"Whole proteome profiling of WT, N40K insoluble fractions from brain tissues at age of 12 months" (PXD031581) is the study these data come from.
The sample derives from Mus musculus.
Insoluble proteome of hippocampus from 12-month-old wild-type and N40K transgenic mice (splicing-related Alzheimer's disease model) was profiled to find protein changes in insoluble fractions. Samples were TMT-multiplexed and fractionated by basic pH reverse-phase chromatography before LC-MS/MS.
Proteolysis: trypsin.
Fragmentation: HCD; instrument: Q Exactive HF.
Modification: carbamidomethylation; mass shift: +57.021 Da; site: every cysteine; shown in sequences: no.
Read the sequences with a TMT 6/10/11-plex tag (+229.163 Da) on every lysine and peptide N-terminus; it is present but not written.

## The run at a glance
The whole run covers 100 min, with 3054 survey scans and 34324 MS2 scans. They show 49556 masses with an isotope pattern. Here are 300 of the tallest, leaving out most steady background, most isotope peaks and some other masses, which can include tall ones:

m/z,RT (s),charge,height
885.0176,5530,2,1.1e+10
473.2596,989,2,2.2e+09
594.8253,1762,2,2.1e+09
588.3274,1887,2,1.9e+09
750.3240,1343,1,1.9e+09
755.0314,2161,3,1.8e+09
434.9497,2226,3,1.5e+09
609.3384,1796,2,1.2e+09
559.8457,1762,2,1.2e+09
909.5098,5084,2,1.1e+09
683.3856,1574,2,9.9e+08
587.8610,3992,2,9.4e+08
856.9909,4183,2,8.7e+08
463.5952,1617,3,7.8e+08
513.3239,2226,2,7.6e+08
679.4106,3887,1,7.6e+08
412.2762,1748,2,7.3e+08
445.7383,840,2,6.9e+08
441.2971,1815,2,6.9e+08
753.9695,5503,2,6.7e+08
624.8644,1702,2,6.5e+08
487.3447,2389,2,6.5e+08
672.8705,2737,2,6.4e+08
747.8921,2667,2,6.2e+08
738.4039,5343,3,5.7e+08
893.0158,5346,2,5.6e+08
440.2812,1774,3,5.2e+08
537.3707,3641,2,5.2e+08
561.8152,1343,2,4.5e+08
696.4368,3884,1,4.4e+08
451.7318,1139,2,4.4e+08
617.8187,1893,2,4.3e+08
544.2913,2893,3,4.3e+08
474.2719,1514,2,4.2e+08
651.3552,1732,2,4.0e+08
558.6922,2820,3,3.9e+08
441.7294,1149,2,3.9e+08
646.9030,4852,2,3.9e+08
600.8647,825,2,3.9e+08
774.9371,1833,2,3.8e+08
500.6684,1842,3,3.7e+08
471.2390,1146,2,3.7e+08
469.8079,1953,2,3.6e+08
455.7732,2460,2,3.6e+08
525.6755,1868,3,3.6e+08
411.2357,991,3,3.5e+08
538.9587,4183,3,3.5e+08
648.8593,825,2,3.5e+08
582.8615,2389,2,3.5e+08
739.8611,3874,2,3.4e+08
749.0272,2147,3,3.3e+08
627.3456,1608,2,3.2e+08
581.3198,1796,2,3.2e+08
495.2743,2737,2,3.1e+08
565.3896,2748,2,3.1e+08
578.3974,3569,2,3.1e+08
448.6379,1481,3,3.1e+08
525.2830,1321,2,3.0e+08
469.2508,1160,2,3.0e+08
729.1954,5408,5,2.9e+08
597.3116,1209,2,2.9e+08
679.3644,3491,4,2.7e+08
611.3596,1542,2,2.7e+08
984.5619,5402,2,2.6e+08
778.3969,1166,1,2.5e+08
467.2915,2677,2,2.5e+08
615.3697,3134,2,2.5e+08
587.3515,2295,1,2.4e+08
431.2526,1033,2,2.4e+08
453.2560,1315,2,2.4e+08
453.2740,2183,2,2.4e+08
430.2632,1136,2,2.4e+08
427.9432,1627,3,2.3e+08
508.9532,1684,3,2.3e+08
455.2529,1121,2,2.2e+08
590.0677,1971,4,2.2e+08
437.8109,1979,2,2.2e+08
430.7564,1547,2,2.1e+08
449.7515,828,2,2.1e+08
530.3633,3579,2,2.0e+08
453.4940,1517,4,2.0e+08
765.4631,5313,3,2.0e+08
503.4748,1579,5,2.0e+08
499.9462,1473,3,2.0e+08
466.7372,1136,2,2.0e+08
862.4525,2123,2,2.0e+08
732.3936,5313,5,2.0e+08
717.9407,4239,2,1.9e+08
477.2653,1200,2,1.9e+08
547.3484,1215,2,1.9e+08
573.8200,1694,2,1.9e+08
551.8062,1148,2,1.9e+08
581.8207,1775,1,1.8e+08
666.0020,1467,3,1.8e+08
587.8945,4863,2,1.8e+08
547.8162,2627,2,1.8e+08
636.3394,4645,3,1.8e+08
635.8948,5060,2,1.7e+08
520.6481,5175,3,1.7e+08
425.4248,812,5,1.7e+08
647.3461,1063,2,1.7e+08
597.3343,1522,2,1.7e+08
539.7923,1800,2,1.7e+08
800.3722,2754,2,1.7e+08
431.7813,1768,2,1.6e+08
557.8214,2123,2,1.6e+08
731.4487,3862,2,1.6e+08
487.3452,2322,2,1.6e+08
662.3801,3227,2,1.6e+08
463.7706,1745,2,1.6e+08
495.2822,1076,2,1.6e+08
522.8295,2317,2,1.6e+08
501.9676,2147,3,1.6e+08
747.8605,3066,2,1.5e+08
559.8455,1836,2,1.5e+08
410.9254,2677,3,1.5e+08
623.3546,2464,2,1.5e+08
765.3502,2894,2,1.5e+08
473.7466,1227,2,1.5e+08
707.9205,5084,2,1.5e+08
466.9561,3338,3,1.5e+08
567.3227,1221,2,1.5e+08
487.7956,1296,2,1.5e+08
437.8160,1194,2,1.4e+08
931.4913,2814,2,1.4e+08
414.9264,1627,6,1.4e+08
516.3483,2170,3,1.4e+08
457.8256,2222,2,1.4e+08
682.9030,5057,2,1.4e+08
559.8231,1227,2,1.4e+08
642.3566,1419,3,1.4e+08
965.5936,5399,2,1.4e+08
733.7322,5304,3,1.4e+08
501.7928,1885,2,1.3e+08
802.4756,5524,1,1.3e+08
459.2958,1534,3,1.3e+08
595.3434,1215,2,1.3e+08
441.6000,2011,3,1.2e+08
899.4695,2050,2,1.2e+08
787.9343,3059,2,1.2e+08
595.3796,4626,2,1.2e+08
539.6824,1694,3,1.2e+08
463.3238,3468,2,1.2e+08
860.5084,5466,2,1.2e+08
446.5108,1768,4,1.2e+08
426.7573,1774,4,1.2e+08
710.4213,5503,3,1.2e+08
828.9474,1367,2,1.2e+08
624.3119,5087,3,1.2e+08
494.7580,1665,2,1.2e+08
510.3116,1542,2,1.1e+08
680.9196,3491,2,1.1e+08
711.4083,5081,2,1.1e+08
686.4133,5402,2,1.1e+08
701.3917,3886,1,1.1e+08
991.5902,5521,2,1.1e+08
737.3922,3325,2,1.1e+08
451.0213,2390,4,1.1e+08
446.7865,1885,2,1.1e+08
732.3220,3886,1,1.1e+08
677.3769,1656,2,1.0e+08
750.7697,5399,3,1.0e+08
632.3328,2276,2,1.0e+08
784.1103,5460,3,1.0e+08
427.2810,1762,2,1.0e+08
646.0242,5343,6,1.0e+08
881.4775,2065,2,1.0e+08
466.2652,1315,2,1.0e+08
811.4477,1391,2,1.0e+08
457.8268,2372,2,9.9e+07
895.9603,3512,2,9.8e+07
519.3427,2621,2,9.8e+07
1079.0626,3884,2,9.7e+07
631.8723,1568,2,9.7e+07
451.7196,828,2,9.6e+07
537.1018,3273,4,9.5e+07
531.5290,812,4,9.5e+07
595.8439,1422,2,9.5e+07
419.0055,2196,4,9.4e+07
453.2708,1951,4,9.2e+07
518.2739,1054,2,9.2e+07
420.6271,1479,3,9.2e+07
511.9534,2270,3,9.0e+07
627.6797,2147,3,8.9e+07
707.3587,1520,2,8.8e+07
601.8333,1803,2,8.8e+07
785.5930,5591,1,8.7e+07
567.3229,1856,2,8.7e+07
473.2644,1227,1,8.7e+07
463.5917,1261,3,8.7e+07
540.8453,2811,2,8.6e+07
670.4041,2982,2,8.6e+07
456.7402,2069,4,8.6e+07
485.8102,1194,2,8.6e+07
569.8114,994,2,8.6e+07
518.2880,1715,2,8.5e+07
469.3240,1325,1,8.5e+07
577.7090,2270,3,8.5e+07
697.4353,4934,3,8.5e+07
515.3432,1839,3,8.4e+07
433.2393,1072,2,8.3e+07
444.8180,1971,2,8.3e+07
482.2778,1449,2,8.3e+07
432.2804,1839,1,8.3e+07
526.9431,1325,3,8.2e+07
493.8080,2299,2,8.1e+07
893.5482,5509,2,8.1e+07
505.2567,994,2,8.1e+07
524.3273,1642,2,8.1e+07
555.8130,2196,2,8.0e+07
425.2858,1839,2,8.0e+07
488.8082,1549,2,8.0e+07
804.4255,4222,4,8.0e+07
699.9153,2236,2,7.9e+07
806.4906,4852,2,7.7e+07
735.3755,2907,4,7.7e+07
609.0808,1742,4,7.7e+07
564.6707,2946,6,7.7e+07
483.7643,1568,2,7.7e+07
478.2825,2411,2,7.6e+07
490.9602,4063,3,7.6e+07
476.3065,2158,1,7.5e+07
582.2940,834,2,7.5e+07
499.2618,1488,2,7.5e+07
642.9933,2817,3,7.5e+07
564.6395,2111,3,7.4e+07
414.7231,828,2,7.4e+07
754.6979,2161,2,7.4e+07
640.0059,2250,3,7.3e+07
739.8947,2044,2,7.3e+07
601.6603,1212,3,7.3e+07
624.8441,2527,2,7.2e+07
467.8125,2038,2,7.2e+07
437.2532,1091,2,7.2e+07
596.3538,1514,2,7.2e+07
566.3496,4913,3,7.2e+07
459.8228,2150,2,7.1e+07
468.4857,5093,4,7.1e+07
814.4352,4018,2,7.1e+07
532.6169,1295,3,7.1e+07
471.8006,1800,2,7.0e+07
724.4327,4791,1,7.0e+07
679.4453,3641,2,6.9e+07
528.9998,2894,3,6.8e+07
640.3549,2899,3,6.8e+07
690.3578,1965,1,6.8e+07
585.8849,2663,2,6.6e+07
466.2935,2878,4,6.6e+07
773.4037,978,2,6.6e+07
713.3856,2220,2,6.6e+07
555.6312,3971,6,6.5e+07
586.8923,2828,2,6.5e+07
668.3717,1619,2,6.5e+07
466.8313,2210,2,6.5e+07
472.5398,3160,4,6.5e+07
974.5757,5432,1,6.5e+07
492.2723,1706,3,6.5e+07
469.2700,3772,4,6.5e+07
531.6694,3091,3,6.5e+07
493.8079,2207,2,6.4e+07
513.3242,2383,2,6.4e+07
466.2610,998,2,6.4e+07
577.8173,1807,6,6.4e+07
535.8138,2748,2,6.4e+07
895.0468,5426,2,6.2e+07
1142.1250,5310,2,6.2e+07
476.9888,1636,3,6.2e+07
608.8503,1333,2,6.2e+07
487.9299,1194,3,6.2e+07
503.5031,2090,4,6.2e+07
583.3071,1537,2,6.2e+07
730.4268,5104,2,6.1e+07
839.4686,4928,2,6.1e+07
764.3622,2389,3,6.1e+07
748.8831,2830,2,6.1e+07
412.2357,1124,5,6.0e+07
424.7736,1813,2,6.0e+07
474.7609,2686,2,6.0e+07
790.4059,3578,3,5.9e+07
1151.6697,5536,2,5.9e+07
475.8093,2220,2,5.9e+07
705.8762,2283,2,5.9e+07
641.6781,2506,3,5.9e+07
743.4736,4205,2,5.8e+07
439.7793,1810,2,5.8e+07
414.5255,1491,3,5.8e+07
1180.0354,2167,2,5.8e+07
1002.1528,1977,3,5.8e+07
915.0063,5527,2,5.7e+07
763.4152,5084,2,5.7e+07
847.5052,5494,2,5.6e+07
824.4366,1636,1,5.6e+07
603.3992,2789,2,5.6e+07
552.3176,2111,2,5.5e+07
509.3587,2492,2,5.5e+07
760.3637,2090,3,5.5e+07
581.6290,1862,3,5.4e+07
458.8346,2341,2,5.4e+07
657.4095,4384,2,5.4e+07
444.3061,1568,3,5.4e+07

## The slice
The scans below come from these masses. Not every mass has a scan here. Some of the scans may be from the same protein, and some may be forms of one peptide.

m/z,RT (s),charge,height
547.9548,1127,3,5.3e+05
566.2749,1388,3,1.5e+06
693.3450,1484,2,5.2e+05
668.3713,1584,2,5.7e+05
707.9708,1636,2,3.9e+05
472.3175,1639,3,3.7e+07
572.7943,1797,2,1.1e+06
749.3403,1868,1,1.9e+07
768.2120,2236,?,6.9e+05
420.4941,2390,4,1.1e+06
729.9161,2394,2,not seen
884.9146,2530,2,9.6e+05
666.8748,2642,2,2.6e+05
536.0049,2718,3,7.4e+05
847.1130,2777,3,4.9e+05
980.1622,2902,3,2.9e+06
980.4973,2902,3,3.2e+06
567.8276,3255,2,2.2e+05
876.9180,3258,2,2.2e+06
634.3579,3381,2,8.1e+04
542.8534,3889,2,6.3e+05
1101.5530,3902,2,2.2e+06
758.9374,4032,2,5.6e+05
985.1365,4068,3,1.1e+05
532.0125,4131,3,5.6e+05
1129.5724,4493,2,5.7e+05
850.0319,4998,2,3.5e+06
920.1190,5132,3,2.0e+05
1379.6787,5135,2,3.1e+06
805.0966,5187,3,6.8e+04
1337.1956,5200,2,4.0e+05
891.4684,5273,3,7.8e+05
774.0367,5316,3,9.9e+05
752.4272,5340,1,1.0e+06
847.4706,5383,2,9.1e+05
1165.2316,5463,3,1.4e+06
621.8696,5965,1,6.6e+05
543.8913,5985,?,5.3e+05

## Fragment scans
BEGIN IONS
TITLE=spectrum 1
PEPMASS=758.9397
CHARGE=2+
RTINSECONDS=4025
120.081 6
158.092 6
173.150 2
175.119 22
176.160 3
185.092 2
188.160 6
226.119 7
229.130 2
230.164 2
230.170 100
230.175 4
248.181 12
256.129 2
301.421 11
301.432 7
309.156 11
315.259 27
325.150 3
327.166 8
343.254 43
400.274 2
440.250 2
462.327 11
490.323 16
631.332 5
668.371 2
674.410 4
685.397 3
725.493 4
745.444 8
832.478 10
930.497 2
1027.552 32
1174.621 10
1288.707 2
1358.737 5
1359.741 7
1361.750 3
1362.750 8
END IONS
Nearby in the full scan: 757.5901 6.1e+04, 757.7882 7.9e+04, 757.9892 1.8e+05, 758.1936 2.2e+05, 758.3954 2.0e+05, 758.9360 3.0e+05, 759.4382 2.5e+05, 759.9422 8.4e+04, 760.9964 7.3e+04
Best hit: LFPSASPQTLAR
Confidence: 0.99
Other candidates: none close
Peak labels: 175.119 -> y1 | 685.397 -> y6 | 930.497 -> y9 | 1027.552 -> y10 | 1174.621 -> y11 | 343.254 -> b1 | 490.323 -> b2 | 674.410 -> b4 | 745.444 -> b5 | 832.478 -> b6 | 158.092 -> y1-NH3 | 229.130 -> y2-NH3 | 668.371 -> y6-NH3 | 315.259 -> a1 | 462.327 -> a2 | 185.092 -> internal PS | 226.119 -> internal PQ | 256.129 -> internal PSA | 309.156 -> internal PQT-H2O | 327.166 -> internal PQT | 440.250 -> internal PQTL | 120.081 -> imm F | 230.170 -> whole tag

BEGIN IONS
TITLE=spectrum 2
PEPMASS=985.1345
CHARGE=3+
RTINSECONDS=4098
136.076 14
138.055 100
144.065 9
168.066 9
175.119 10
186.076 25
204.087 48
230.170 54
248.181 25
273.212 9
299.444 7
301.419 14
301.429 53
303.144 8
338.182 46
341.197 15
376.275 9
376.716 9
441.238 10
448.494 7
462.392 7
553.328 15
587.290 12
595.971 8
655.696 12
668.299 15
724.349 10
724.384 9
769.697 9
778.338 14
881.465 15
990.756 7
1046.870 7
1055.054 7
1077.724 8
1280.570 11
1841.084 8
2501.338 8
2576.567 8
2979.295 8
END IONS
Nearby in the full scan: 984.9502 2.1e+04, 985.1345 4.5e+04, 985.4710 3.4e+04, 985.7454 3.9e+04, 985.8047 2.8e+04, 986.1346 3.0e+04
Best hit: VSHQAEYELNICPETGLDSQDYR
Confidence: 0.90
Other candidates: none close
Peak labels: 175.119 -> y1 | 338.182 -> y2 | 668.299 -> y5 | 1280.570 -> y11 | 553.328 -> b3 | 341.197 -> b4²⁺ | 376.716 -> b5²⁺ | 881.465 -> b6 | 441.238 -> b6²⁺ | 587.290 -> b8²⁺ | 136.076 -> imm Y | 230.170 -> whole tag

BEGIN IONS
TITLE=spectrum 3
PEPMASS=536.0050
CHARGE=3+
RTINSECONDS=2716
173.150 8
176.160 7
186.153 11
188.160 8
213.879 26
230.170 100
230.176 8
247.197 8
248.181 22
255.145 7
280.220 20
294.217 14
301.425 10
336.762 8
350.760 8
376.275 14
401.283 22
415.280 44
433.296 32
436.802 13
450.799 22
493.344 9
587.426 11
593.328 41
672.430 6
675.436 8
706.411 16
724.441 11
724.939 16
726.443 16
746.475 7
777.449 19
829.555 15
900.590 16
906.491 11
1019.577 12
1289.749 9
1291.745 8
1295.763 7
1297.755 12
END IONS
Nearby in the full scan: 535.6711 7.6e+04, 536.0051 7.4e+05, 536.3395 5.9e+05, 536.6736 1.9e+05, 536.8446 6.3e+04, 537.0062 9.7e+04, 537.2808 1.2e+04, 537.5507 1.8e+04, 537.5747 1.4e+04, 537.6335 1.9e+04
Best hit: KLEALCGK
Confidence: 0.99
Other candidates: none close
Peak labels: 376.275 -> y1 | 433.296 -> y2 | 593.328 -> y3 | 706.411 -> y4 | 777.449 -> y5 | 906.491 -> y6 | 1019.577 -> y7 | 587.426 -> b1 | 294.217 -> b1²⁺ | 350.760 -> b2²⁺ | 829.555 -> b3 | 415.280 -> b3²⁺ | 900.590 -> b4 | 450.799 -> b4²⁺ | 230.170 -> whole tag

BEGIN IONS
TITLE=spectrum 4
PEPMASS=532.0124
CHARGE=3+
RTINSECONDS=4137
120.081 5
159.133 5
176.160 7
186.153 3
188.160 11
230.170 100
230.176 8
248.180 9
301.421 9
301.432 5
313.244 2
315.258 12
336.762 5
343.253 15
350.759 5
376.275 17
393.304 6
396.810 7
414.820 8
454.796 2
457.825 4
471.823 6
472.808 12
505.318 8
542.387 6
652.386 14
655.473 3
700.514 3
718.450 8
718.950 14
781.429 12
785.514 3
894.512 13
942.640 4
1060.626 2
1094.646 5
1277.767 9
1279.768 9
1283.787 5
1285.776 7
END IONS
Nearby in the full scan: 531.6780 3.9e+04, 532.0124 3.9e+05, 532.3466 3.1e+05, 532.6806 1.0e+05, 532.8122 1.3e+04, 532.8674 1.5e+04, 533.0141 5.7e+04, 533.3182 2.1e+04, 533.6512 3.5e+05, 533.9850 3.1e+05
Best hit: IKLEFEK
Confidence: 0.99
Other candidates: none close
Peak labels: 376.275 -> y1 | 505.318 -> y2 | 652.386 -> y3 | 781.429 -> y4 | 894.512 -> y5 | 343.253 -> b1 | 700.514 -> b2 | 350.759 -> b2²⁺ | 942.640 -> b4 | 471.823 -> b4²⁺ | 315.258 -> a1 | 120.081 -> imm F | 230.170 -> whole tag

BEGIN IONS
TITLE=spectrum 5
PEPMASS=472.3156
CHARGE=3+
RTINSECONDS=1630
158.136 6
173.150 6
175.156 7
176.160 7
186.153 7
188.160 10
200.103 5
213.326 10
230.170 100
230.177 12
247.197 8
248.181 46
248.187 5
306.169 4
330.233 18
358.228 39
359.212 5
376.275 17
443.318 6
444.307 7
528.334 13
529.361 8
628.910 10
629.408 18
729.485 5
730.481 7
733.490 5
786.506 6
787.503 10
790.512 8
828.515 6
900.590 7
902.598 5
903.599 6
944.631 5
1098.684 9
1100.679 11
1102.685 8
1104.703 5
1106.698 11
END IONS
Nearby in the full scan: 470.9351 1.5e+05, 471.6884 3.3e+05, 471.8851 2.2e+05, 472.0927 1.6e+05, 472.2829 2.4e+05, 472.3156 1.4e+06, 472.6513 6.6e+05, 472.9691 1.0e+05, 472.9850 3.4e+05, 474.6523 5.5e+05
Best hit: QLGPGKK
Confidence: 0.98
Other candidates: none close
Peak labels: 376.275 -> y1 | 444.307 -> y4²⁺ | 944.631 -> y5 | 529.361 -> y6²⁺ | 358.228 -> b1 | 528.334 -> b3 | 330.233 -> a1 | 443.318 -> a2 | 230.170 -> whole tag

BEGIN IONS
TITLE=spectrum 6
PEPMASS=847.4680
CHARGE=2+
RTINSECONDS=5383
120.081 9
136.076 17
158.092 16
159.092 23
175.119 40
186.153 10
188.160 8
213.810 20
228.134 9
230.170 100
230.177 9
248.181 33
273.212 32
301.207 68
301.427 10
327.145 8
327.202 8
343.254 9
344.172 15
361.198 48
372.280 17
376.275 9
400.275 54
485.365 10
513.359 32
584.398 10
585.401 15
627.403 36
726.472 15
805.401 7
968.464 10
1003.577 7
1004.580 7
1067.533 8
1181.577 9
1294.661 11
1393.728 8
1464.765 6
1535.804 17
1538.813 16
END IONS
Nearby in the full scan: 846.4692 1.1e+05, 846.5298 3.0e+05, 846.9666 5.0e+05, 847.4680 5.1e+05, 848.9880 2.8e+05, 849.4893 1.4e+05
Best hit: AVLNVYGGLSEWR at M+1
Confidence: 0.99
Other candidates: none close
Peak labels: 175.119 -> y1 | 361.198 -> y2 | 301.207 -> b1 | 400.275 -> b2 | 513.359 -> b3 | 627.403 -> b4 | 726.472 -> b5 | 1003.577 -> b8 | 158.092 -> y1-NH3 | 344.172 -> y2-NH3 | 273.212 -> a1 | 372.280 -> a2 | 485.365 -> a3 | 228.134 -> internal LN | 327.202 -> internal VLN | 136.076 -> imm Y | 159.092 -> imm W | 230.170 -> whole tag | 1004.580 -> b8 13C

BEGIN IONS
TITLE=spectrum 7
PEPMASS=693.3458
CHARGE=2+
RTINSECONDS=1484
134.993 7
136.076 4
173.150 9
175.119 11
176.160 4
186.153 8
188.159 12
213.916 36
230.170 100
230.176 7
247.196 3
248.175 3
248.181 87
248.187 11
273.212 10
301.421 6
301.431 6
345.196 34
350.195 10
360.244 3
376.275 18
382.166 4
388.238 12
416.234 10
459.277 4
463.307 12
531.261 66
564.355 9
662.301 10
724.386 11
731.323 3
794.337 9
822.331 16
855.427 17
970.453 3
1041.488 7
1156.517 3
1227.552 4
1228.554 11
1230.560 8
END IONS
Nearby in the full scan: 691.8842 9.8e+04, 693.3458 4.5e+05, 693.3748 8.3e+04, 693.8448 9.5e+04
Best hit: DADMCTSK
Confidence: 0.99
Other candidates: none close
Peak labels: 376.275 -> y1 | 463.307 -> y2 | 564.355 -> y3 | 724.386 -> y4 | 855.427 -> y5 | 970.453 -> y6 | 1041.488 -> y7 | 345.196 -> b1 | 416.234 -> b2 | 531.261 -> b3 | 662.301 -> b4 | 822.331 -> b5 | 388.238 -> a2 | 794.337 -> a5 | 230.170 -> whole tag

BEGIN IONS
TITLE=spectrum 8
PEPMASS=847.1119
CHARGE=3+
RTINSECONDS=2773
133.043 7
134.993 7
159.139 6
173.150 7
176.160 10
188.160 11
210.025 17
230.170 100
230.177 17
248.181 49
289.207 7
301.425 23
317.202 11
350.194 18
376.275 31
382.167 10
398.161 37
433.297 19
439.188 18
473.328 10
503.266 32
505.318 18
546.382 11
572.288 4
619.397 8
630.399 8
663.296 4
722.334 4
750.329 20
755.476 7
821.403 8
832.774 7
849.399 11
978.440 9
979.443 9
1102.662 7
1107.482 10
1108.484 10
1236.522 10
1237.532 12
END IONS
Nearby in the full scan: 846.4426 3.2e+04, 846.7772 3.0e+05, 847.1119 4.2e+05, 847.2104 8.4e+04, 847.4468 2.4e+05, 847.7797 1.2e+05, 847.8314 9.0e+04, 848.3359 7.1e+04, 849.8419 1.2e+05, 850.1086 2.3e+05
Best hit: SADCSVEEEPWKREK at M+2
Confidence: 0.99
Other candidates: none close
Peak labels: 376.275 -> y1 | 505.318 -> y2 | 317.202 -> b1 | 503.266 -> b3 | 663.296 -> b4 | 750.329 -> b5 | 849.399 -> b6 | 978.440 -> b7 | 1107.482 -> b8 | 1236.522 -> b9 | 289.207 -> a1 | 722.334 -> a5 | 821.403 -> a6 | 133.043 -> imm C(cam) | 230.170 -> whole tag | 979.443 -> b7 13C | 1108.484 -> b8 13C | 1237.532 -> b9 13C

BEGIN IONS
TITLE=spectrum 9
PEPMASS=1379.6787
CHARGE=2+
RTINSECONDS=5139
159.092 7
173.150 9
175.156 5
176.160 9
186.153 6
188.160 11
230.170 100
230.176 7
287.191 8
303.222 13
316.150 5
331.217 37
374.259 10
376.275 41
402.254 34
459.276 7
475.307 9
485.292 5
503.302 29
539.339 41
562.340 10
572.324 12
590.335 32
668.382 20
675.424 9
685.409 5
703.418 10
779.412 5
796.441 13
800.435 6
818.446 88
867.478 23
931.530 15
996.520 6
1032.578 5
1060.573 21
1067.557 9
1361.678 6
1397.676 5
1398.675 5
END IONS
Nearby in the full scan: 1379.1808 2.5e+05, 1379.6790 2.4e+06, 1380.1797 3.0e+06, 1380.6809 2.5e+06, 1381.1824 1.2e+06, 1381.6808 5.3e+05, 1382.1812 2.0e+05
Best hit: TATSLDLEWDNSEAEAQEYK
Confidence: 0.99
Other candidates: none close
Peak labels: 376.275 -> y1 | 539.339 -> y2 | 668.382 -> y3 | 796.441 -> y4 | 867.478 -> y5 | 996.520 -> y6 | 1067.557 -> y7 | 1397.676 -> y10 | 331.217 -> b1 | 402.254 -> b2 | 503.302 -> b3 | 590.335 -> b4 | 703.418 -> b5 | 818.446 -> b6 | 931.530 -> b7 | 1060.573 -> b8 | 1361.678 -> b10 | 779.412 -> y4-NH3 | 485.292 -> b3-H2O | 572.324 -> b4-H2O | 685.409 -> b5-H2O | 800.435 -> b6-H2O | 303.222 -> a1 | 374.259 -> a2 | 475.307 -> a3 | 562.340 -> a4 | 675.424 -> a5 | 1032.578 -> a8 | 316.150 -> internal SLD | 159.092 -> imm W | 230.170 -> whole tag | 1398.675 -> y10 13C

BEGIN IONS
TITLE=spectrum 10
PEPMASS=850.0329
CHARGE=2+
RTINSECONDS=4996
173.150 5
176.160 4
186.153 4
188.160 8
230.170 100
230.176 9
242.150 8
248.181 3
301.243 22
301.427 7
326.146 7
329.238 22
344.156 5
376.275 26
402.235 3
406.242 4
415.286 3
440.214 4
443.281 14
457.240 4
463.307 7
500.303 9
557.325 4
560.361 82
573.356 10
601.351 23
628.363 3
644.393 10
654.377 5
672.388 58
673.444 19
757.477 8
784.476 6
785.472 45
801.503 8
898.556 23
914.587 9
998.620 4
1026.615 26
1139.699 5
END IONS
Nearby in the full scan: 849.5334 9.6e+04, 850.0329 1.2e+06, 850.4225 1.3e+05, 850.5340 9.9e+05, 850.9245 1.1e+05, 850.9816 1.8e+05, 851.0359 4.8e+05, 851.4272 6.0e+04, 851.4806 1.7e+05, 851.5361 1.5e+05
Best hit: VNGTAIIQLPSK
Confidence: 0.99
Other candidates: none close
Peak labels: 376.275 -> y1 | 463.307 -> y2 | 560.361 -> y3 | 673.444 -> y4 | 801.503 -> y5 | 914.587 -> y6 | 329.238 -> b1 | 443.281 -> b2 | 500.303 -> b3 | 601.351 -> b4 | 672.388 -> b5 | 785.472 -> b6 | 898.556 -> b7 | 1026.615 -> b8 | 1139.699 -> b9 | 784.476 -> y5-NH3 | 654.377 -> b5-H2O | 301.243 -> a1 | 415.286 -> a2 | 573.356 -> a4 | 644.393 -> a5 | 757.477 -> a6 | 998.620 -> a8 | 242.150 -> internal IQ | 344.156 -> internal NGTA | 230.170 -> whole tag

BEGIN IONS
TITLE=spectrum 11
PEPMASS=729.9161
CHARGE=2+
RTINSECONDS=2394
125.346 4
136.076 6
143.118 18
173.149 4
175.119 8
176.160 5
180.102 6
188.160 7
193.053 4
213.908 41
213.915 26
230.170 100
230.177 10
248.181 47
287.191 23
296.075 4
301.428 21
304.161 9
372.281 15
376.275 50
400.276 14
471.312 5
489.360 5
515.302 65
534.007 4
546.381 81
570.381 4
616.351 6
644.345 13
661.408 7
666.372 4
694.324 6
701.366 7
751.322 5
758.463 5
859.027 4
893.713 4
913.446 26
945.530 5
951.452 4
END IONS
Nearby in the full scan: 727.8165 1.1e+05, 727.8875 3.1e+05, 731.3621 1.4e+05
Best hit: GIDEGPDGLK
Confidence: 0.99
Other candidates: none close
Peak labels: 376.275 -> y1 | 489.360 -> y2 | 546.381 -> y3 | 661.408 -> y4 | 758.463 -> y5 | 287.191 -> b1 | 400.276 -> b2 | 515.302 -> b3 | 644.345 -> b4 | 701.366 -> b5 | 913.446 -> b7 | 372.281 -> a2 | 616.351 -> a4 | 230.170 -> whole tag

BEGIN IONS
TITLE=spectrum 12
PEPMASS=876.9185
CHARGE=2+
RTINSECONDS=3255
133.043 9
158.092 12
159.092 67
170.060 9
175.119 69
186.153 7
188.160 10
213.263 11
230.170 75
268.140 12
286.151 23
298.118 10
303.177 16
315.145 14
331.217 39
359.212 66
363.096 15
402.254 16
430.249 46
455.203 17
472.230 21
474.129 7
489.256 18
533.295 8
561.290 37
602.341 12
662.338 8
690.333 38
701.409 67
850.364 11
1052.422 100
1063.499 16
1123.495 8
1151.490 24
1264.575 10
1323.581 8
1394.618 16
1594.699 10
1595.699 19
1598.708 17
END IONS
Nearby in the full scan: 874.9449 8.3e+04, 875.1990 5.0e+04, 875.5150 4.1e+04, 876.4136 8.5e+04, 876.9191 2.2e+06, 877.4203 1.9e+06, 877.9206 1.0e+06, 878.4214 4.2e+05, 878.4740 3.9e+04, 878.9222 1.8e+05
Best hit: EAMECSDVIWQR
Confidence: 0.99
Other candidates: none close
Peak labels: 175.119 -> y1 | 303.177 -> y2 | 489.256 -> y3 | 602.341 -> y4 | 701.409 -> y5 | 1063.499 -> y8 | 1323.581 -> y10 | 1394.618 -> y11 | 359.212 -> b1 | 430.249 -> b2 | 561.290 -> b3 | 690.333 -> b4 | 850.364 -> b5 | 1052.422 -> b7 | 1151.490 -> b8 | 1264.575 -> b9 | 158.092 -> y1-NH3 | 286.151 -> y2-NH3 | 472.230 -> y3-NH3 | 331.217 -> a1 | 402.254 -> a2 | 533.295 -> a3 | 662.338 -> a4 | 1123.495 -> a8 | 315.145 -> internal WQ | 363.096 -> internal CSD | 133.043 -> imm C(cam) | 159.092 -> imm W | 230.170 -> whole tag

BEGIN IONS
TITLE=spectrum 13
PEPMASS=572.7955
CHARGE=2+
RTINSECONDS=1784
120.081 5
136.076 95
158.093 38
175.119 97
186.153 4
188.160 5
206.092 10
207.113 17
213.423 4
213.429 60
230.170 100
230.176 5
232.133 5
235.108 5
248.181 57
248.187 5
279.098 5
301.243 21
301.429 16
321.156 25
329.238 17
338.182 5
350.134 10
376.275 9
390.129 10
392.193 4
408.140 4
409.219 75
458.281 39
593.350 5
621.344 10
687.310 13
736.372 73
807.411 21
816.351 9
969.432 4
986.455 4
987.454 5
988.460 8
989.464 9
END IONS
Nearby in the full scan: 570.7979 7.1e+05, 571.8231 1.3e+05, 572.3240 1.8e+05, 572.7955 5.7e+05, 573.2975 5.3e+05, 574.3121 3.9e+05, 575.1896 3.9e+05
Best hit: VEYDAYR
Confidence: 0.99
Other candidates: none close
Peak labels: 175.119 -> y1 | 338.182 -> y2 | 409.219 -> y3 | 687.310 -> y5 | 816.351 -> y6 | 329.238 -> b1 | 458.281 -> b2 | 621.344 -> b3 | 736.372 -> b4 | 807.411 -> b5 | 158.093 -> y1-NH3 | 321.156 -> y2-NH3 | 392.193 -> y3-NH3 | 301.243 -> a1 | 593.350 -> a3 | 207.113 -> internal AY-CO | 235.108 -> internal AY | 279.098 -> internal YD | 350.134 -> internal YDA | 390.129 -> internal EYD-H2O | 408.140 -> internal EYD | 136.076 -> imm Y | 230.170 -> whole tag

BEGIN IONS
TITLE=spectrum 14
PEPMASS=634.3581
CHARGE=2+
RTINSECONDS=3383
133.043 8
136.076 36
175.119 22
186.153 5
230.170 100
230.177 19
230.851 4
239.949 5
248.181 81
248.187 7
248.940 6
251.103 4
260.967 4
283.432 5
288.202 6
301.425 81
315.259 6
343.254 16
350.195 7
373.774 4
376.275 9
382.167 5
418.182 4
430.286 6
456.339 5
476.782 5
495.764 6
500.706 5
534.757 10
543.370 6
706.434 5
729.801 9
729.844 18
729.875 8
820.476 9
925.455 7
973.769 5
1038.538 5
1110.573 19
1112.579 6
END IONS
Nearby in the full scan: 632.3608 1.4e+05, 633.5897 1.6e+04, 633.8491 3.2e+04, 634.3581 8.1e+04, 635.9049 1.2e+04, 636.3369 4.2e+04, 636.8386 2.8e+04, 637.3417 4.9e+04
Best hit: ILSYNCLR
Confidence: 0.95
Other candidates: none close
Peak labels: 175.119 -> y1 | 288.202 -> y2 | 925.455 -> y7 | 343.254 -> b1 | 456.339 -> b2 | 543.370 -> b3 | 706.434 -> b4 | 820.476 -> b5 | 315.259 -> a1 | 133.043 -> imm C(cam) | 136.076 -> imm Y | 230.170 -> whole tag

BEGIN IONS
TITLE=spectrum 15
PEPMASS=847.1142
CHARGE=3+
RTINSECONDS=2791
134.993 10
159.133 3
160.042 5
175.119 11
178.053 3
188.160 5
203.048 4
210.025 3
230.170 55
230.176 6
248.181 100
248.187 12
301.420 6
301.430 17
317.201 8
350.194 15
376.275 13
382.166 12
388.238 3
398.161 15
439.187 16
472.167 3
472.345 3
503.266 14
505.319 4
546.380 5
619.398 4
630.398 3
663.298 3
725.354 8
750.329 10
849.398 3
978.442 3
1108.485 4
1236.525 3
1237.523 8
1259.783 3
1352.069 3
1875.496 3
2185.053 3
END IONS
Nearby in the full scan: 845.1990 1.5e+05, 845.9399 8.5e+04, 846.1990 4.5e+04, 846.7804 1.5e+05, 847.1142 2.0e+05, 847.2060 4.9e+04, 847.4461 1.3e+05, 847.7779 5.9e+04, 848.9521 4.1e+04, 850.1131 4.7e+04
Best hit: SADCSVEEEPWKREK at M+2
Confidence: 0.99
Other candidates: none close
Peak labels: 376.275 -> y1 | 505.319 -> y2 | 317.201 -> b1 | 388.238 -> b2 | 503.266 -> b3 | 663.298 -> b4 | 750.329 -> b5 | 849.398 -> b6 | 978.442 -> b7 | 1236.525 -> b9 | 230.170 -> whole tag | 1237.523 -> b9 13C

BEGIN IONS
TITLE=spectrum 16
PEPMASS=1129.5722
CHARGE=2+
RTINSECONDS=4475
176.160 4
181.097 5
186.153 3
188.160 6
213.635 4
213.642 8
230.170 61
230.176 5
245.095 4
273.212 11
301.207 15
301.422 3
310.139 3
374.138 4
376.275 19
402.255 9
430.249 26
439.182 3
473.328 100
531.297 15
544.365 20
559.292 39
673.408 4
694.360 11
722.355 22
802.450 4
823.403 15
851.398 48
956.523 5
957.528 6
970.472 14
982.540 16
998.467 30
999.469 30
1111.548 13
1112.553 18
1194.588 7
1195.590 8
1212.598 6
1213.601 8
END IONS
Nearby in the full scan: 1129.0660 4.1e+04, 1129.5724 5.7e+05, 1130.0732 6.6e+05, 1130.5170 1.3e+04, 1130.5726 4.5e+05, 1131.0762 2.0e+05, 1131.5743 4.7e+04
Best hit: AEEYEFLTPM[Oxidation]EEAPK
Confidence: 0.99
Other candidates: none close
Peak labels: 376.275 -> y1 | 473.328 -> y2 | 544.365 -> y3 | 673.408 -> y4 | 802.450 -> y5 | 301.207 -> b1 | 430.249 -> b2 | 559.292 -> b3 | 722.355 -> b4 | 851.398 -> b5 | 998.467 -> b6 | 1111.548 -> b7 | 1212.598 -> b8 | 982.540 -> y7-CH4SO | 970.472 -> y14-H2O²⁺ | 1194.588 -> b8-H2O | 273.212 -> a1 | 402.255 -> a2 | 531.297 -> a3 | 694.360 -> a4 | 823.403 -> a5 | 245.095 -> internal PM[Oxidation] | 374.138 -> internal PM[Oxidation]E | 230.170 -> whole tag | 999.469 -> b6 13C | 1112.553 -> b7 13C | 1195.590 -> b8-H2O 13C | 1213.601 -> b8 13C

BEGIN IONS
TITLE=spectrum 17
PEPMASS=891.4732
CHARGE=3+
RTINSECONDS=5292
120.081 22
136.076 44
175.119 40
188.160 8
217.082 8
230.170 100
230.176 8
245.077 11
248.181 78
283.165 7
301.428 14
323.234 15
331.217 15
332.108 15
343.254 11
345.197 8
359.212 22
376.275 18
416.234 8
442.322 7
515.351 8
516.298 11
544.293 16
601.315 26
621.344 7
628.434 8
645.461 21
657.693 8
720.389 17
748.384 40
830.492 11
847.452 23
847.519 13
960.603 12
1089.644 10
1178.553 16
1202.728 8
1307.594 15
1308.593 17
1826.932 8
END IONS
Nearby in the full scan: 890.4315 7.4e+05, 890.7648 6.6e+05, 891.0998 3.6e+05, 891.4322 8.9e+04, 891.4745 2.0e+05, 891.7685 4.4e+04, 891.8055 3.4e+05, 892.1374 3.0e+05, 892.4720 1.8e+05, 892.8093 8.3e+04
Best hit: EGQGFVSEDEYLEISDIKR
Confidence: 0.90
Other candidates: none close
Peak labels: 175.119 -> y1 | 645.461 -> y3 | 323.234 -> y3²⁺ | 847.519 -> y5 | 960.603 -> y6 | 1089.644 -> y7 | 1202.728 -> y8 | 359.212 -> b1 | 416.234 -> b2 | 544.293 -> b3 | 601.315 -> b4 | 748.384 -> b5 | 847.452 -> b6 | 1178.553 -> b9 | 1307.594 -> b10 | 515.351 -> y2-NH3 | 628.434 -> y3-NH3 | 830.492 -> y5-NH3 | 331.217 -> a1 | 516.298 -> a3 | 720.389 -> a5 | 217.082 -> internal SE | 245.077 -> internal ED | 332.108 -> internal SED | 120.081 -> imm F | 136.076 -> imm Y | 230.170 -> whole tag | 1308.593 -> b10 13C

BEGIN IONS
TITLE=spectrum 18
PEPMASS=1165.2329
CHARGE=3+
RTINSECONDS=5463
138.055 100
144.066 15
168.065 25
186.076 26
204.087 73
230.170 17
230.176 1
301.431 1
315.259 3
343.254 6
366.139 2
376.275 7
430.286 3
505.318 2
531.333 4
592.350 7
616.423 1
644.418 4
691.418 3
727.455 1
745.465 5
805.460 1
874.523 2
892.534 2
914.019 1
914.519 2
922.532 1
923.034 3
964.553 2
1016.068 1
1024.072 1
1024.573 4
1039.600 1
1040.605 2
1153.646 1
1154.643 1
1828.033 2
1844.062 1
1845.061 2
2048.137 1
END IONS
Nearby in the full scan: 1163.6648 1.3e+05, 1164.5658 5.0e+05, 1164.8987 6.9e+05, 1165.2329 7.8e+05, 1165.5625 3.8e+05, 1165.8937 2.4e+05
Best hit: ISTLTFFNVSEK plus an N-glycan near 1648 Da; its composition is open, taking the precursor as the M+2 isotope peak
Confidence: 0.90
Other candidates: none close
Peak labels: 376.275 -> y1 | 505.318 -> y2 | 592.350 -> y3 | 691.418 -> y4 | 805.460 -> y5 | 343.254 -> b1 | 430.286 -> b2 | 531.333 -> b3 | 644.418 -> b4 | 745.465 -> b5 | 892.534 -> b6 | 1039.600 -> b7 | 1153.646 -> b8 | 727.455 -> b5-H2O | 874.523 -> b6-H2O | 315.259 -> a1 | 616.423 -> a4 | 138.055 -> HexNAc fragment | 144.066 -> HexNAc fragment | 168.065 -> HexNAc-2H2O | 186.076 -> HexNAc-H2O | 204.087 -> HexNAc | 366.139 -> HexHexNAc | 922.532 -> Y0²⁺ | 1024.072 -> Y1²⁺ | 1844.062 -> Y0 | 230.170 -> whole tag | 1154.643 -> b8 13C | 1845.061 -> Y0 13C

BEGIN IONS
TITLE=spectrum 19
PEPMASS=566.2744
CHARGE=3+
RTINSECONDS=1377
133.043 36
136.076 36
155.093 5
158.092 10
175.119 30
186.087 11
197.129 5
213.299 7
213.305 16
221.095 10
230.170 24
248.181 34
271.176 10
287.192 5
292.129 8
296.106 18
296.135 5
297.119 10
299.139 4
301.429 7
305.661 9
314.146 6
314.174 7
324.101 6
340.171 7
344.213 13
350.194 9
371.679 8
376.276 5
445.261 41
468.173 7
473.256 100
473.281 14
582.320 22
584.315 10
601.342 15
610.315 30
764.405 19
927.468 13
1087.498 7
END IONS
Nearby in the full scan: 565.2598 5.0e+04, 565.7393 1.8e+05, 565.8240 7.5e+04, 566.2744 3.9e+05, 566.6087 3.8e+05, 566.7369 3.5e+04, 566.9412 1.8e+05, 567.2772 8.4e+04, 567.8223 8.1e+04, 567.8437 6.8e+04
Best hit: GGEHCYYQGQIR
Confidence: 0.99
Other candidates: none close
Peak labels: 175.119 -> y1 | 473.281 -> y4 | 601.342 -> y5 | 764.405 -> y6 | 927.468 -> y7 | 1087.498 -> y8 | 287.192 -> b1 | 344.213 -> b2 | 473.256 -> b3 | 610.315 -> b4 | 305.661 -> b4²⁺ | 158.092 -> y1-NH3 | 271.176 -> y2-NH3 | 584.315 -> y5-NH3 | 445.261 -> a3 | 582.320 -> a4 | 186.087 -> internal QG | 292.129 -> internal YQ | 296.106 -> internal CY-CO | 314.146 -> internal QGQ | 324.101 -> internal CY | 133.043 -> imm C(cam) | 136.076 -> imm Y | 230.170 -> whole tag

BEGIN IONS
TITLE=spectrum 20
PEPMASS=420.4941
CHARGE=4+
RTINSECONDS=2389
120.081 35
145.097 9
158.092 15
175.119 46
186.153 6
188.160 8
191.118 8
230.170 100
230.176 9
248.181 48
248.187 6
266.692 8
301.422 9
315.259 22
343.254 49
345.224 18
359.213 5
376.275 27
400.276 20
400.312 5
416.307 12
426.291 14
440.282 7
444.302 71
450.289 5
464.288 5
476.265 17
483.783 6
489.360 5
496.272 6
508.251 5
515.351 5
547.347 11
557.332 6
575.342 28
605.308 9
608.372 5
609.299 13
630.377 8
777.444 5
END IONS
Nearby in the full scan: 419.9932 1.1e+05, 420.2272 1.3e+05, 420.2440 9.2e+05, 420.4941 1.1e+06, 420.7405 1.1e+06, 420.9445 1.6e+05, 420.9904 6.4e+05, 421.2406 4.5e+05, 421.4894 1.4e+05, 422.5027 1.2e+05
Best hit: LTMHTAFDRK at M+1
Confidence: 0.99
Other candidates: none close
Peak labels: 376.275 -> y1 | 266.692 -> y2²⁺ | 483.783 -> y6²⁺ | 343.254 -> b1 | 444.302 -> b2 | 575.342 -> b3 | 515.351 -> y2-NH3 | 630.377 -> y3-NH3 | 777.444 -> y4-NH3 | 426.291 -> b2-H2O | 557.332 -> b3-H2O | 315.259 -> a1 | 416.307 -> a2 | 547.347 -> a3 | 120.081 -> imm F | 230.170 -> whole tag

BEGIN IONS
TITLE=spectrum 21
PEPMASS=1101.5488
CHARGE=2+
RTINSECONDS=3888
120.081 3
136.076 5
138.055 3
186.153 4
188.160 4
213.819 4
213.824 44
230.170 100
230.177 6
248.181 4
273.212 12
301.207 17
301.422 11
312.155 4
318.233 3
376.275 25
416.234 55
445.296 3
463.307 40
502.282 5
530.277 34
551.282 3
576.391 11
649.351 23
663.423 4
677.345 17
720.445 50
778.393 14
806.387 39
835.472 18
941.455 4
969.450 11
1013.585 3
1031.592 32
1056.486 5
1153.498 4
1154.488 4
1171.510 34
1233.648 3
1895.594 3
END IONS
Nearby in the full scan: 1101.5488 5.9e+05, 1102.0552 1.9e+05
Best hit: ADNFEYSDPVDGSISK
Confidence: 0.99
Other candidates: none close
Peak labels: 376.275 -> y1 | 463.307 -> y2 | 576.391 -> y3 | 663.423 -> y4 | 720.445 -> y5 | 835.472 -> y6 | 1031.592 -> y8 | 1233.648 -> y10 | 301.207 -> b1 | 416.234 -> b2 | 530.277 -> b3 | 677.345 -> b4 | 806.387 -> b5 | 969.450 -> b6 | 1056.486 -> b7 | 1171.510 -> b8 | 445.296 -> y2-H2O | 1013.585 -> y8-H2O | 1153.498 -> b8-H2O | 1154.488 -> b8-NH3 | 273.212 -> a1 | 502.282 -> a3 | 649.351 -> a4 | 778.393 -> a5 | 941.455 -> a6 | 312.155 -> internal DPV | 120.081 -> imm F | 136.076 -> imm Y | 230.170 -> whole tag

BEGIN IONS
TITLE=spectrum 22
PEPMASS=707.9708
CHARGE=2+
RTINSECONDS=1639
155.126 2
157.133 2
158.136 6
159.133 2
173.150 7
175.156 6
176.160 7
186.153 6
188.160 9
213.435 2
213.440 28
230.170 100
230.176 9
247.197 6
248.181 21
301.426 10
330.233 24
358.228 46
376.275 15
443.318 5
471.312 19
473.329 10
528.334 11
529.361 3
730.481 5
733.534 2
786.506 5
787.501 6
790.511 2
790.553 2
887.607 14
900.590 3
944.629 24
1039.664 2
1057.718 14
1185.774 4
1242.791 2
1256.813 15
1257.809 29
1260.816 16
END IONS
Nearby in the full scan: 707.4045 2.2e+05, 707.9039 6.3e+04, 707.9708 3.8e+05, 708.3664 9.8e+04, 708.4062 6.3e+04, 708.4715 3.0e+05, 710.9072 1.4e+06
Same neutral mass as scan 5, at another charge and at about the same time. Recurring here: scan 5's b1, b3, y1, y5 and y6²⁺.
Best hit: QLGPGKK
Confidence: 0.99
Other candidates: none close
Peak labels: 376.275 -> y1 | 733.534 -> y2 | 790.553 -> y3 | 887.607 -> y4 | 944.629 -> y5 | 1057.718 -> y6 | 529.361 -> y6²⁺ | 358.228 -> b1 | 471.312 -> b2 | 528.334 -> b3 | 1039.664 -> b6 | 330.233 -> a1 | 443.318 -> a2 | 230.170 -> whole tag

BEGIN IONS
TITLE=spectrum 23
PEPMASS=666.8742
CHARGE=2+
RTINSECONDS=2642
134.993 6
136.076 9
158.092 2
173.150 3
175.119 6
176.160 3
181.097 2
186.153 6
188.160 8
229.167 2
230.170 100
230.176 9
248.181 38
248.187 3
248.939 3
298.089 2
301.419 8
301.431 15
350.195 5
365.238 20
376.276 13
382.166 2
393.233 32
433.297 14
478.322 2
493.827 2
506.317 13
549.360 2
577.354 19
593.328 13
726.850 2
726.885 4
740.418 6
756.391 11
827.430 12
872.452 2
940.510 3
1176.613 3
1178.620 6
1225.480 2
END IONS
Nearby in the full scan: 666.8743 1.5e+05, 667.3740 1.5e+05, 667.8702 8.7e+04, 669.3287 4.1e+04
Best hit: YLAYCGK
Confidence: 0.99
Other candidates: none close
Peak labels: 376.276 -> y1 | 433.297 -> y2 | 593.328 -> y3 | 756.391 -> y4 | 827.430 -> y5 | 940.510 -> y6 | 393.233 -> b1 | 506.317 -> b2 | 577.354 -> b3 | 740.418 -> b4 | 365.238 -> a1 | 478.322 -> a2 | 549.360 -> a3 | 136.076 -> imm Y | 230.170 -> whole tag

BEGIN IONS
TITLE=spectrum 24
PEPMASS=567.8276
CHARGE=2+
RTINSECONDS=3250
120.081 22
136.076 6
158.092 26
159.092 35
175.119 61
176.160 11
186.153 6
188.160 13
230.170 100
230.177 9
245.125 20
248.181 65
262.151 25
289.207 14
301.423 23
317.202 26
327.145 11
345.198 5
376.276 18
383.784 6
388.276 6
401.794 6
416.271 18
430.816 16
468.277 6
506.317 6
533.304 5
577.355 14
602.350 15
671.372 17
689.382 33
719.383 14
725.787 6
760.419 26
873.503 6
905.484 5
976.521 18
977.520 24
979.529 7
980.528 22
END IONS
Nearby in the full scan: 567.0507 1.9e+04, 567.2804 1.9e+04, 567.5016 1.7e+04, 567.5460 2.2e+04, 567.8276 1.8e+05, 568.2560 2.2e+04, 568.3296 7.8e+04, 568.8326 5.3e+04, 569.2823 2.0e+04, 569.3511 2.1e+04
Best hit: SVWSALSR
Confidence: 0.99
Other candidates: none close
Peak labels: 175.119 -> y1 | 262.151 -> y2 | 533.304 -> y5 | 719.383 -> y6 | 317.202 -> b1 | 416.271 -> b2 | 602.350 -> b3 | 689.382 -> b4 | 760.419 -> b5 | 873.503 -> b6 | 158.092 -> y1-NH3 | 245.125 -> y2-NH3 | 671.372 -> b4-H2O | 289.207 -> a1 | 388.276 -> a2 | 159.092 -> imm W | 230.170 -> whole tag

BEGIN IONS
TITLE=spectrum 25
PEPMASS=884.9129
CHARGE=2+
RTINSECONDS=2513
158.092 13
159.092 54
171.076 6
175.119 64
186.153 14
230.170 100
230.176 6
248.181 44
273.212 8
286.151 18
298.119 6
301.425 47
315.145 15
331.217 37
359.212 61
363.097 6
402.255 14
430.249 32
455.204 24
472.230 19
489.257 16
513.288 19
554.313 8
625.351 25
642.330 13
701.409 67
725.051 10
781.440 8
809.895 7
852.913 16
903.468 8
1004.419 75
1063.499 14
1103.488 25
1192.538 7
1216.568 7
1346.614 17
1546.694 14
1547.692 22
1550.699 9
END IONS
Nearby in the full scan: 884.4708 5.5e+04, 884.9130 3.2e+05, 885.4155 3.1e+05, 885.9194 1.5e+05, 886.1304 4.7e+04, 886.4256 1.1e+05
Against scan 12, this peptide measures about 15.99 Da heavier. The peaks in common include scan 12's b1, b2, y1, y3, y5 and y8.
Best hit: EAM[Oxidation]ECSDVIWQR
Confidence: 0.99
Other candidates: none close
Peak labels: 175.119 -> y1 | 489.257 -> y3 | 701.409 -> y5 | 903.468 -> y7 | 1063.499 -> y8 | 1192.538 -> y9 | 359.212 -> b1 | 430.249 -> b2 | 158.092 -> y1-NH3 | 286.151 -> y2-NH3 | 472.230 -> y3-NH3 | 1346.614 -> y11-CH4SO | 513.288 -> b3-CH4SO | 642.330 -> b4-CH4SO | 1004.419 -> b7-CH4SO | 1103.488 -> b8-CH4SO | 1216.568 -> b9-CH4SO | 331.217 -> a1 | 402.255 -> a2 | 852.913 -> prec-CH4SO²⁺ | 315.145 -> internal WQ | 363.097 -> internal CSD | 159.092 -> imm W | 230.170 -> whole tag

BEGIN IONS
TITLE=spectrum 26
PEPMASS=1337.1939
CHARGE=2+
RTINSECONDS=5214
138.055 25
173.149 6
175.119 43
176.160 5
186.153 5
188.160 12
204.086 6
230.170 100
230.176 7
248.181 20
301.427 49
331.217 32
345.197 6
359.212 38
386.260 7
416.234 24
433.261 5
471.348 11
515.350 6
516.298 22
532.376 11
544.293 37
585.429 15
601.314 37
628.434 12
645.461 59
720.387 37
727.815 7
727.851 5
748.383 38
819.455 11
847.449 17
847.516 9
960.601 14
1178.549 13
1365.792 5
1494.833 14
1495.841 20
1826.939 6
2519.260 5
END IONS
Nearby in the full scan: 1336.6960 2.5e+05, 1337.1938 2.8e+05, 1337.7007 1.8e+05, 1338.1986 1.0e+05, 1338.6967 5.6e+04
Best hit: EGQGFVSEDEYLEISDIKR at M+1
Confidence: 0.99
Other candidates: none close
Peak labels: 175.119 -> y1 | 532.376 -> y2 | 645.461 -> y3 | 847.516 -> y5 | 960.601 -> y6 | 1365.792 -> y9 | 1494.833 -> y10 | 359.212 -> b1 | 416.234 -> b2 | 544.293 -> b3 | 601.314 -> b4 | 748.383 -> b5 | 847.449 -> b6 | 1178.549 -> b9 | 515.350 -> y2-NH3 | 628.434 -> y3-NH3 | 331.217 -> a1 | 516.298 -> a3 | 720.387 -> a5 | 819.455 -> a6 | 471.348 -> internal IK | 230.170 -> whole tag | 1495.841 -> y10 13C

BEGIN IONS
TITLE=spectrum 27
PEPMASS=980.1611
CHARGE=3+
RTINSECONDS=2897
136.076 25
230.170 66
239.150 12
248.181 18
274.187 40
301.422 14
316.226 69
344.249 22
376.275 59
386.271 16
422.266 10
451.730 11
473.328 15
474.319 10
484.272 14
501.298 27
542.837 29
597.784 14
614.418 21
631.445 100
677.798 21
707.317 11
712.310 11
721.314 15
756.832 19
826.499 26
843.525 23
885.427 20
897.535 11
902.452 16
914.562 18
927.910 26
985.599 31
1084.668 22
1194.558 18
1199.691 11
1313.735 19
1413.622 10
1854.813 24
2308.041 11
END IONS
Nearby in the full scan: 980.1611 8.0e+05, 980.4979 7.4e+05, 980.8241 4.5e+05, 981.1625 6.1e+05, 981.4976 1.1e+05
Best hit: RDQSGEYECSALNDVAAPDVRK
Confidence: 0.99
Other candidates: none close
Peak labels: 376.275 -> y1 | 631.445 -> y3 | 316.226 -> y3²⁺ | 843.525 -> y5 | 422.266 -> y5²⁺ | 914.562 -> y6 | 985.599 -> y7 | 1084.668 -> y8 | 542.837 -> y8²⁺ | 1199.691 -> y9 | 1313.735 -> y10 | 386.271 -> b1 | 501.298 -> b2 | 902.452 -> b6 | 451.730 -> b6²⁺ | 1194.558 -> b8 | 597.784 -> b8²⁺ | 677.798 -> b9²⁺ | 721.314 -> b10²⁺ | 756.832 -> b11²⁺ | 1854.813 -> b14 | 927.910 -> b14²⁺ | 2308.041 -> b19 | 614.418 -> y3-NH3 | 826.499 -> y5-NH3 | 897.535 -> y6-NH3 | 484.272 -> b2-NH3 | 885.427 -> b6-NH3 | 712.310 -> b10-H2O²⁺ | 136.076 -> imm Y | 230.170 -> whole tag

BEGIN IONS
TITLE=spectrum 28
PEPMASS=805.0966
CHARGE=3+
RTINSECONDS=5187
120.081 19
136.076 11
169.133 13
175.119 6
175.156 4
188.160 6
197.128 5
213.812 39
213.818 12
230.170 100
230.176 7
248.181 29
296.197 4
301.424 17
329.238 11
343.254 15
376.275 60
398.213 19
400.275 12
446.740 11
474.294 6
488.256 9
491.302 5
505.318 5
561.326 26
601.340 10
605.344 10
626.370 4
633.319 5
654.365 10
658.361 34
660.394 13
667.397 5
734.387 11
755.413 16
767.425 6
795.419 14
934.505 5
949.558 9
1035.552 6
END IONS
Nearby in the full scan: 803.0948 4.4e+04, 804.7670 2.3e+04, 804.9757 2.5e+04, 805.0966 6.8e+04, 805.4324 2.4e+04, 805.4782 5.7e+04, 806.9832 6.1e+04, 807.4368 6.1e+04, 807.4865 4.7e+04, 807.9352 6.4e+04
Best hit: EELGHLQNDLTSLENDK
Confidence: 0.99
Other candidates: none close
Peak labels: 376.275 -> y1 | 491.302 -> y2 | 605.344 -> y3 | 734.387 -> y4 | 934.505 -> y6 | 1035.552 -> y7 | 488.256 -> b2 | 601.340 -> b3 | 658.361 -> b4 | 795.419 -> b5 | 398.213 -> b5²⁺ | 633.319 -> b9²⁺ | 767.425 -> a5 | 230.170 -> whole tag

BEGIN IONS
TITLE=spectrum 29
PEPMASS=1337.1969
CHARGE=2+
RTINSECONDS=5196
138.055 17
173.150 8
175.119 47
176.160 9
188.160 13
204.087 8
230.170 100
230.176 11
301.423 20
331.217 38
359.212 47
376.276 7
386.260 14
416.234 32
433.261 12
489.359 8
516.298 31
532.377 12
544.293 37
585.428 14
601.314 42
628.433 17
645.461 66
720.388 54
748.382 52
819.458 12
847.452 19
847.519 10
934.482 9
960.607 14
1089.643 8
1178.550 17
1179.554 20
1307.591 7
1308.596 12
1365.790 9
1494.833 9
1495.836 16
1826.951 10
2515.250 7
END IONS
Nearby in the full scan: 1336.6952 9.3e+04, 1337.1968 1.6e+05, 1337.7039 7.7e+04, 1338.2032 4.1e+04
Best hit: EGQGFVSEDEYLEISDIKR at M+1
Confidence: 0.99
Other candidates: none close
Peak labels: 175.119 -> y1 | 532.377 -> y2 | 645.461 -> y3 | 847.519 -> y5 | 960.607 -> y6 | 1089.643 -> y7 | 1365.790 -> y9 | 1494.833 -> y10 | 359.212 -> b1 | 416.234 -> b2 | 544.293 -> b3 | 601.314 -> b4 | 748.382 -> b5 | 847.452 -> b6 | 934.482 -> b7 | 1178.550 -> b9 | 1307.591 -> b10 | 628.433 -> y3-NH3 | 331.217 -> a1 | 516.298 -> a3 | 720.388 -> a5 | 819.458 -> a6 | 230.170 -> whole tag | 1179.554 -> b9 13C | 1308.596 -> b10 13C | 1495.836 -> y10 13C

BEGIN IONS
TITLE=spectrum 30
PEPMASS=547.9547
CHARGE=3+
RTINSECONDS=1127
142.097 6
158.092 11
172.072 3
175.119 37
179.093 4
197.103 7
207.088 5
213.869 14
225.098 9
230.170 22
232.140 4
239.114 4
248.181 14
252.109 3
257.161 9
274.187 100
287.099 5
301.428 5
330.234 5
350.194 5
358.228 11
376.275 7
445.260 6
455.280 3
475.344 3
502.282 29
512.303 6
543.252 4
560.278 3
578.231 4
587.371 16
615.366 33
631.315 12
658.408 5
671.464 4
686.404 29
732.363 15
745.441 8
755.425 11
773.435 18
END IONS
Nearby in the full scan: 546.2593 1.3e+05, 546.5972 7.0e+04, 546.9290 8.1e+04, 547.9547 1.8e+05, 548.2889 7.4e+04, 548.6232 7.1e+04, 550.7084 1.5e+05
Best hit: QSGLASHTANGDVR
Confidence: 0.99
Other candidates: none close
Peak labels: 175.119 -> y1 | 274.187 -> y2 | 560.278 -> y5 | 631.315 -> y6 | 732.363 -> y7 | 358.228 -> b1 | 445.260 -> b2 | 502.282 -> b3 | 615.366 -> b4 | 686.404 -> b5 | 773.435 -> b6 | 158.092 -> y1-NH3 | 257.161 -> y2-NH3 | 543.252 -> y5-NH3 | 755.425 -> b6-H2O | 330.234 -> a1 | 587.371 -> a4 | 658.408 -> a5 | 745.441 -> a6 | 172.072 -> internal NG | 197.103 -> internal SH-CO | 207.088 -> internal SH-H2O | 225.098 -> internal SH | 239.114 -> internal HT | 287.099 -> internal NGD | 230.170 -> whole tag

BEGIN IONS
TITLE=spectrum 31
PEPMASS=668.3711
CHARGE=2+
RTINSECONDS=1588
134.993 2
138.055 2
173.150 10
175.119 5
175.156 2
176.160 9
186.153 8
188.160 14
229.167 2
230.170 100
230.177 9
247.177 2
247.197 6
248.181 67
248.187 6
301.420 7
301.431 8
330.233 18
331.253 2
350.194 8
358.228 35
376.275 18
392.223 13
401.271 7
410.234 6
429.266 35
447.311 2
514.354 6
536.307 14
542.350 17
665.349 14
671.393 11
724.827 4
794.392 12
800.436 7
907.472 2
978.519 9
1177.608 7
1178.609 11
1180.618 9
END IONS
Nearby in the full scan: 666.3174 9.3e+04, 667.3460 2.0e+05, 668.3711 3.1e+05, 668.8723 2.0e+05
Best hit: QAIEECK
Confidence: 0.99
Other candidates: none close
Peak labels: 376.275 -> y1 | 536.307 -> y2 | 665.349 -> y3 | 794.392 -> y4 | 907.472 -> y5 | 978.519 -> y6 | 358.228 -> b1 | 429.266 -> b2 | 542.350 -> b3 | 671.393 -> b4 | 800.436 -> b5 | 330.233 -> a1 | 401.271 -> a2 | 514.354 -> a3 | 230.170 -> whole tag

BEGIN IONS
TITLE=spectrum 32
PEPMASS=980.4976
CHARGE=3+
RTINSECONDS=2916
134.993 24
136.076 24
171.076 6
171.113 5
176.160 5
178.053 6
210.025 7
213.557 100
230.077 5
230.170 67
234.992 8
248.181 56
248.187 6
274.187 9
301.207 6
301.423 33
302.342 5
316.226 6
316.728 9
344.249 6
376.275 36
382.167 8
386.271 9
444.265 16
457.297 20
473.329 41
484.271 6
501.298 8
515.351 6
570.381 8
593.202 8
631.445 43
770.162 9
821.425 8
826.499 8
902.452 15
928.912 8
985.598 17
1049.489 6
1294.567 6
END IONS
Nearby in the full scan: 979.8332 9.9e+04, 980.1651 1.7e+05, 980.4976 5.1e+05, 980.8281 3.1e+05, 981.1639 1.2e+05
Best hit: RDQSGEYECSALNDVAAPDVRK at M+1
Confidence: 0.90
Other candidates: none close
Peak labels: 376.275 -> y1 | 631.445 -> y3 | 316.226 -> y3²⁺ | 985.598 -> y7 | 386.271 -> b1 | 501.298 -> b2 | 902.452 -> b6 | 515.351 -> y2-NH3 | 826.499 -> y5-NH3 | 484.271 -> b2-NH3 | 136.076 -> imm Y | 230.170 -> whole tag | 316.728 -> y3²⁺ 13C

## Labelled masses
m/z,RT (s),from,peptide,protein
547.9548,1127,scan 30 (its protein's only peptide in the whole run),QSGLASHTANGDVR,Rbsn (rests on one peptide)
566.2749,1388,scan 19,GGEHCYYQGQIR,Adam22
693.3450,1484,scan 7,DADMCTSK,Usp53
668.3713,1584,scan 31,QAIEECK,Def8
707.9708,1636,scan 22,QLGPGKK,Slc1a2
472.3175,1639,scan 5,QLGPGKK,Slc1a2
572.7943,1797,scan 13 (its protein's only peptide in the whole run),VEYDAYR,Arfip1 (rests on one peptide)
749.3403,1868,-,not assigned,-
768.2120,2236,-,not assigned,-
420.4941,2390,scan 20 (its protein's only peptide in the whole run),LTMHTAFDRK at M+1,Wdfy3 (rests on one peptide)
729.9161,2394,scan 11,GIDEGPDGLK,Gpd1l
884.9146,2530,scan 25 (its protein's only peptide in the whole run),EAM[Oxidation]ECSDVIWQR,Lancl2 (rests on one peptide)
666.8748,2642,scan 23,YLAYCGK,Gas1
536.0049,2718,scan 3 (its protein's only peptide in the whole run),KLEALCGK,Rcbtb1 (rests on one peptide)
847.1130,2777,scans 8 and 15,SADCSVEEEPWKREK at M+2,Slc1a2
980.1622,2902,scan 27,RDQSGEYECSALNDVAAPDVRK,Opcml
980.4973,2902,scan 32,RDQSGEYECSALNDVAAPDVRK at M+1,Opcml
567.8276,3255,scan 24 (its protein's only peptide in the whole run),SVWSALSR,Ndufaf2 (rests on one peptide)
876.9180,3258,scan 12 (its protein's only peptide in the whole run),EAMECSDVIWQR,Lancl2 (rests on one peptide)
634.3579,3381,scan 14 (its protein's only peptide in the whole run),ILSYNCLR,Cd55 (rests on one peptide)
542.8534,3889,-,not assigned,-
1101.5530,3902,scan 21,ADNFEYSDPVDGSISK,Pgm1
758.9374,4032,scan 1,LFPSASPQTLAR,Usp53
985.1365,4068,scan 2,VSHQAEYELNICPETGLDSQDYR,Def8
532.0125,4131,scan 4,IKLEFEK,Adcy2
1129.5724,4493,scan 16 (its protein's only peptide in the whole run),AEEYEFLTPM[Oxidation]EEAPK,Arhgdia (rests on one peptide)
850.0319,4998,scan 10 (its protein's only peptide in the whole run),VNGTAIIQLPSK,Mrpl2 (rests on one peptide)
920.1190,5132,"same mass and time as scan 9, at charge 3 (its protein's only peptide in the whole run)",TATSLDLEWDNSEAEAQEYK,Tnr (rests on one peptide)
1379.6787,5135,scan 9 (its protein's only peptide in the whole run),TATSLDLEWDNSEAEAQEYK,Tnr (rests on one peptide)
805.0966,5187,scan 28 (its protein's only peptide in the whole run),EELGHLQNDLTSLENDK,Pof1b (rests on one peptide)
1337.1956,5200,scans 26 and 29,EGQGFVSEDEYLEISDIKR at M+1,Opcml
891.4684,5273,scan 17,EGQGFVSEDEYLEISDIKR,Opcml
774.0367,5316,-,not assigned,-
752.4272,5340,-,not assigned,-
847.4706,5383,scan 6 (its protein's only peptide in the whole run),AVLNVYGGLSEWR at M+1,Efhc2 (rests on one peptide)
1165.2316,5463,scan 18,"ISTLTFFNVSEK plus an N-glycan near 1648 Da; its composition is open, taking the precursor as the M+2 isotope peak",Opcml
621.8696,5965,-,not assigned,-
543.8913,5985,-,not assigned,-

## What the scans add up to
- Scans 1 and 7: 2 peptides of Ubiquitin carboxyl-terminal hydrolase 53 (Usp53, P15975). These scans cover residues 140-147 and 789-800 of its 1069 residues.
- Scans 2 and 31: 2 peptides of Differentially expressed in FDCP 8 (Def8, Q99J78). These scans cover residues 84-90 and 191-213 of its 448 residues.
- Scans 5, 8, 15 and 22: 2 peptides of Excitatory amino acid transporter 2 (Slc1a2, P43006). These scans cover residues 152-158 and 558-572 of its 572 residues.
- Scans 17, 18, 26, 27, 29 and 32: 3 peptides of Opioid binding protein/cell adhesion molecule-like (Opcml, G5E8G3). These scans cover residues 176-215 and 278-289 of its 345 residues.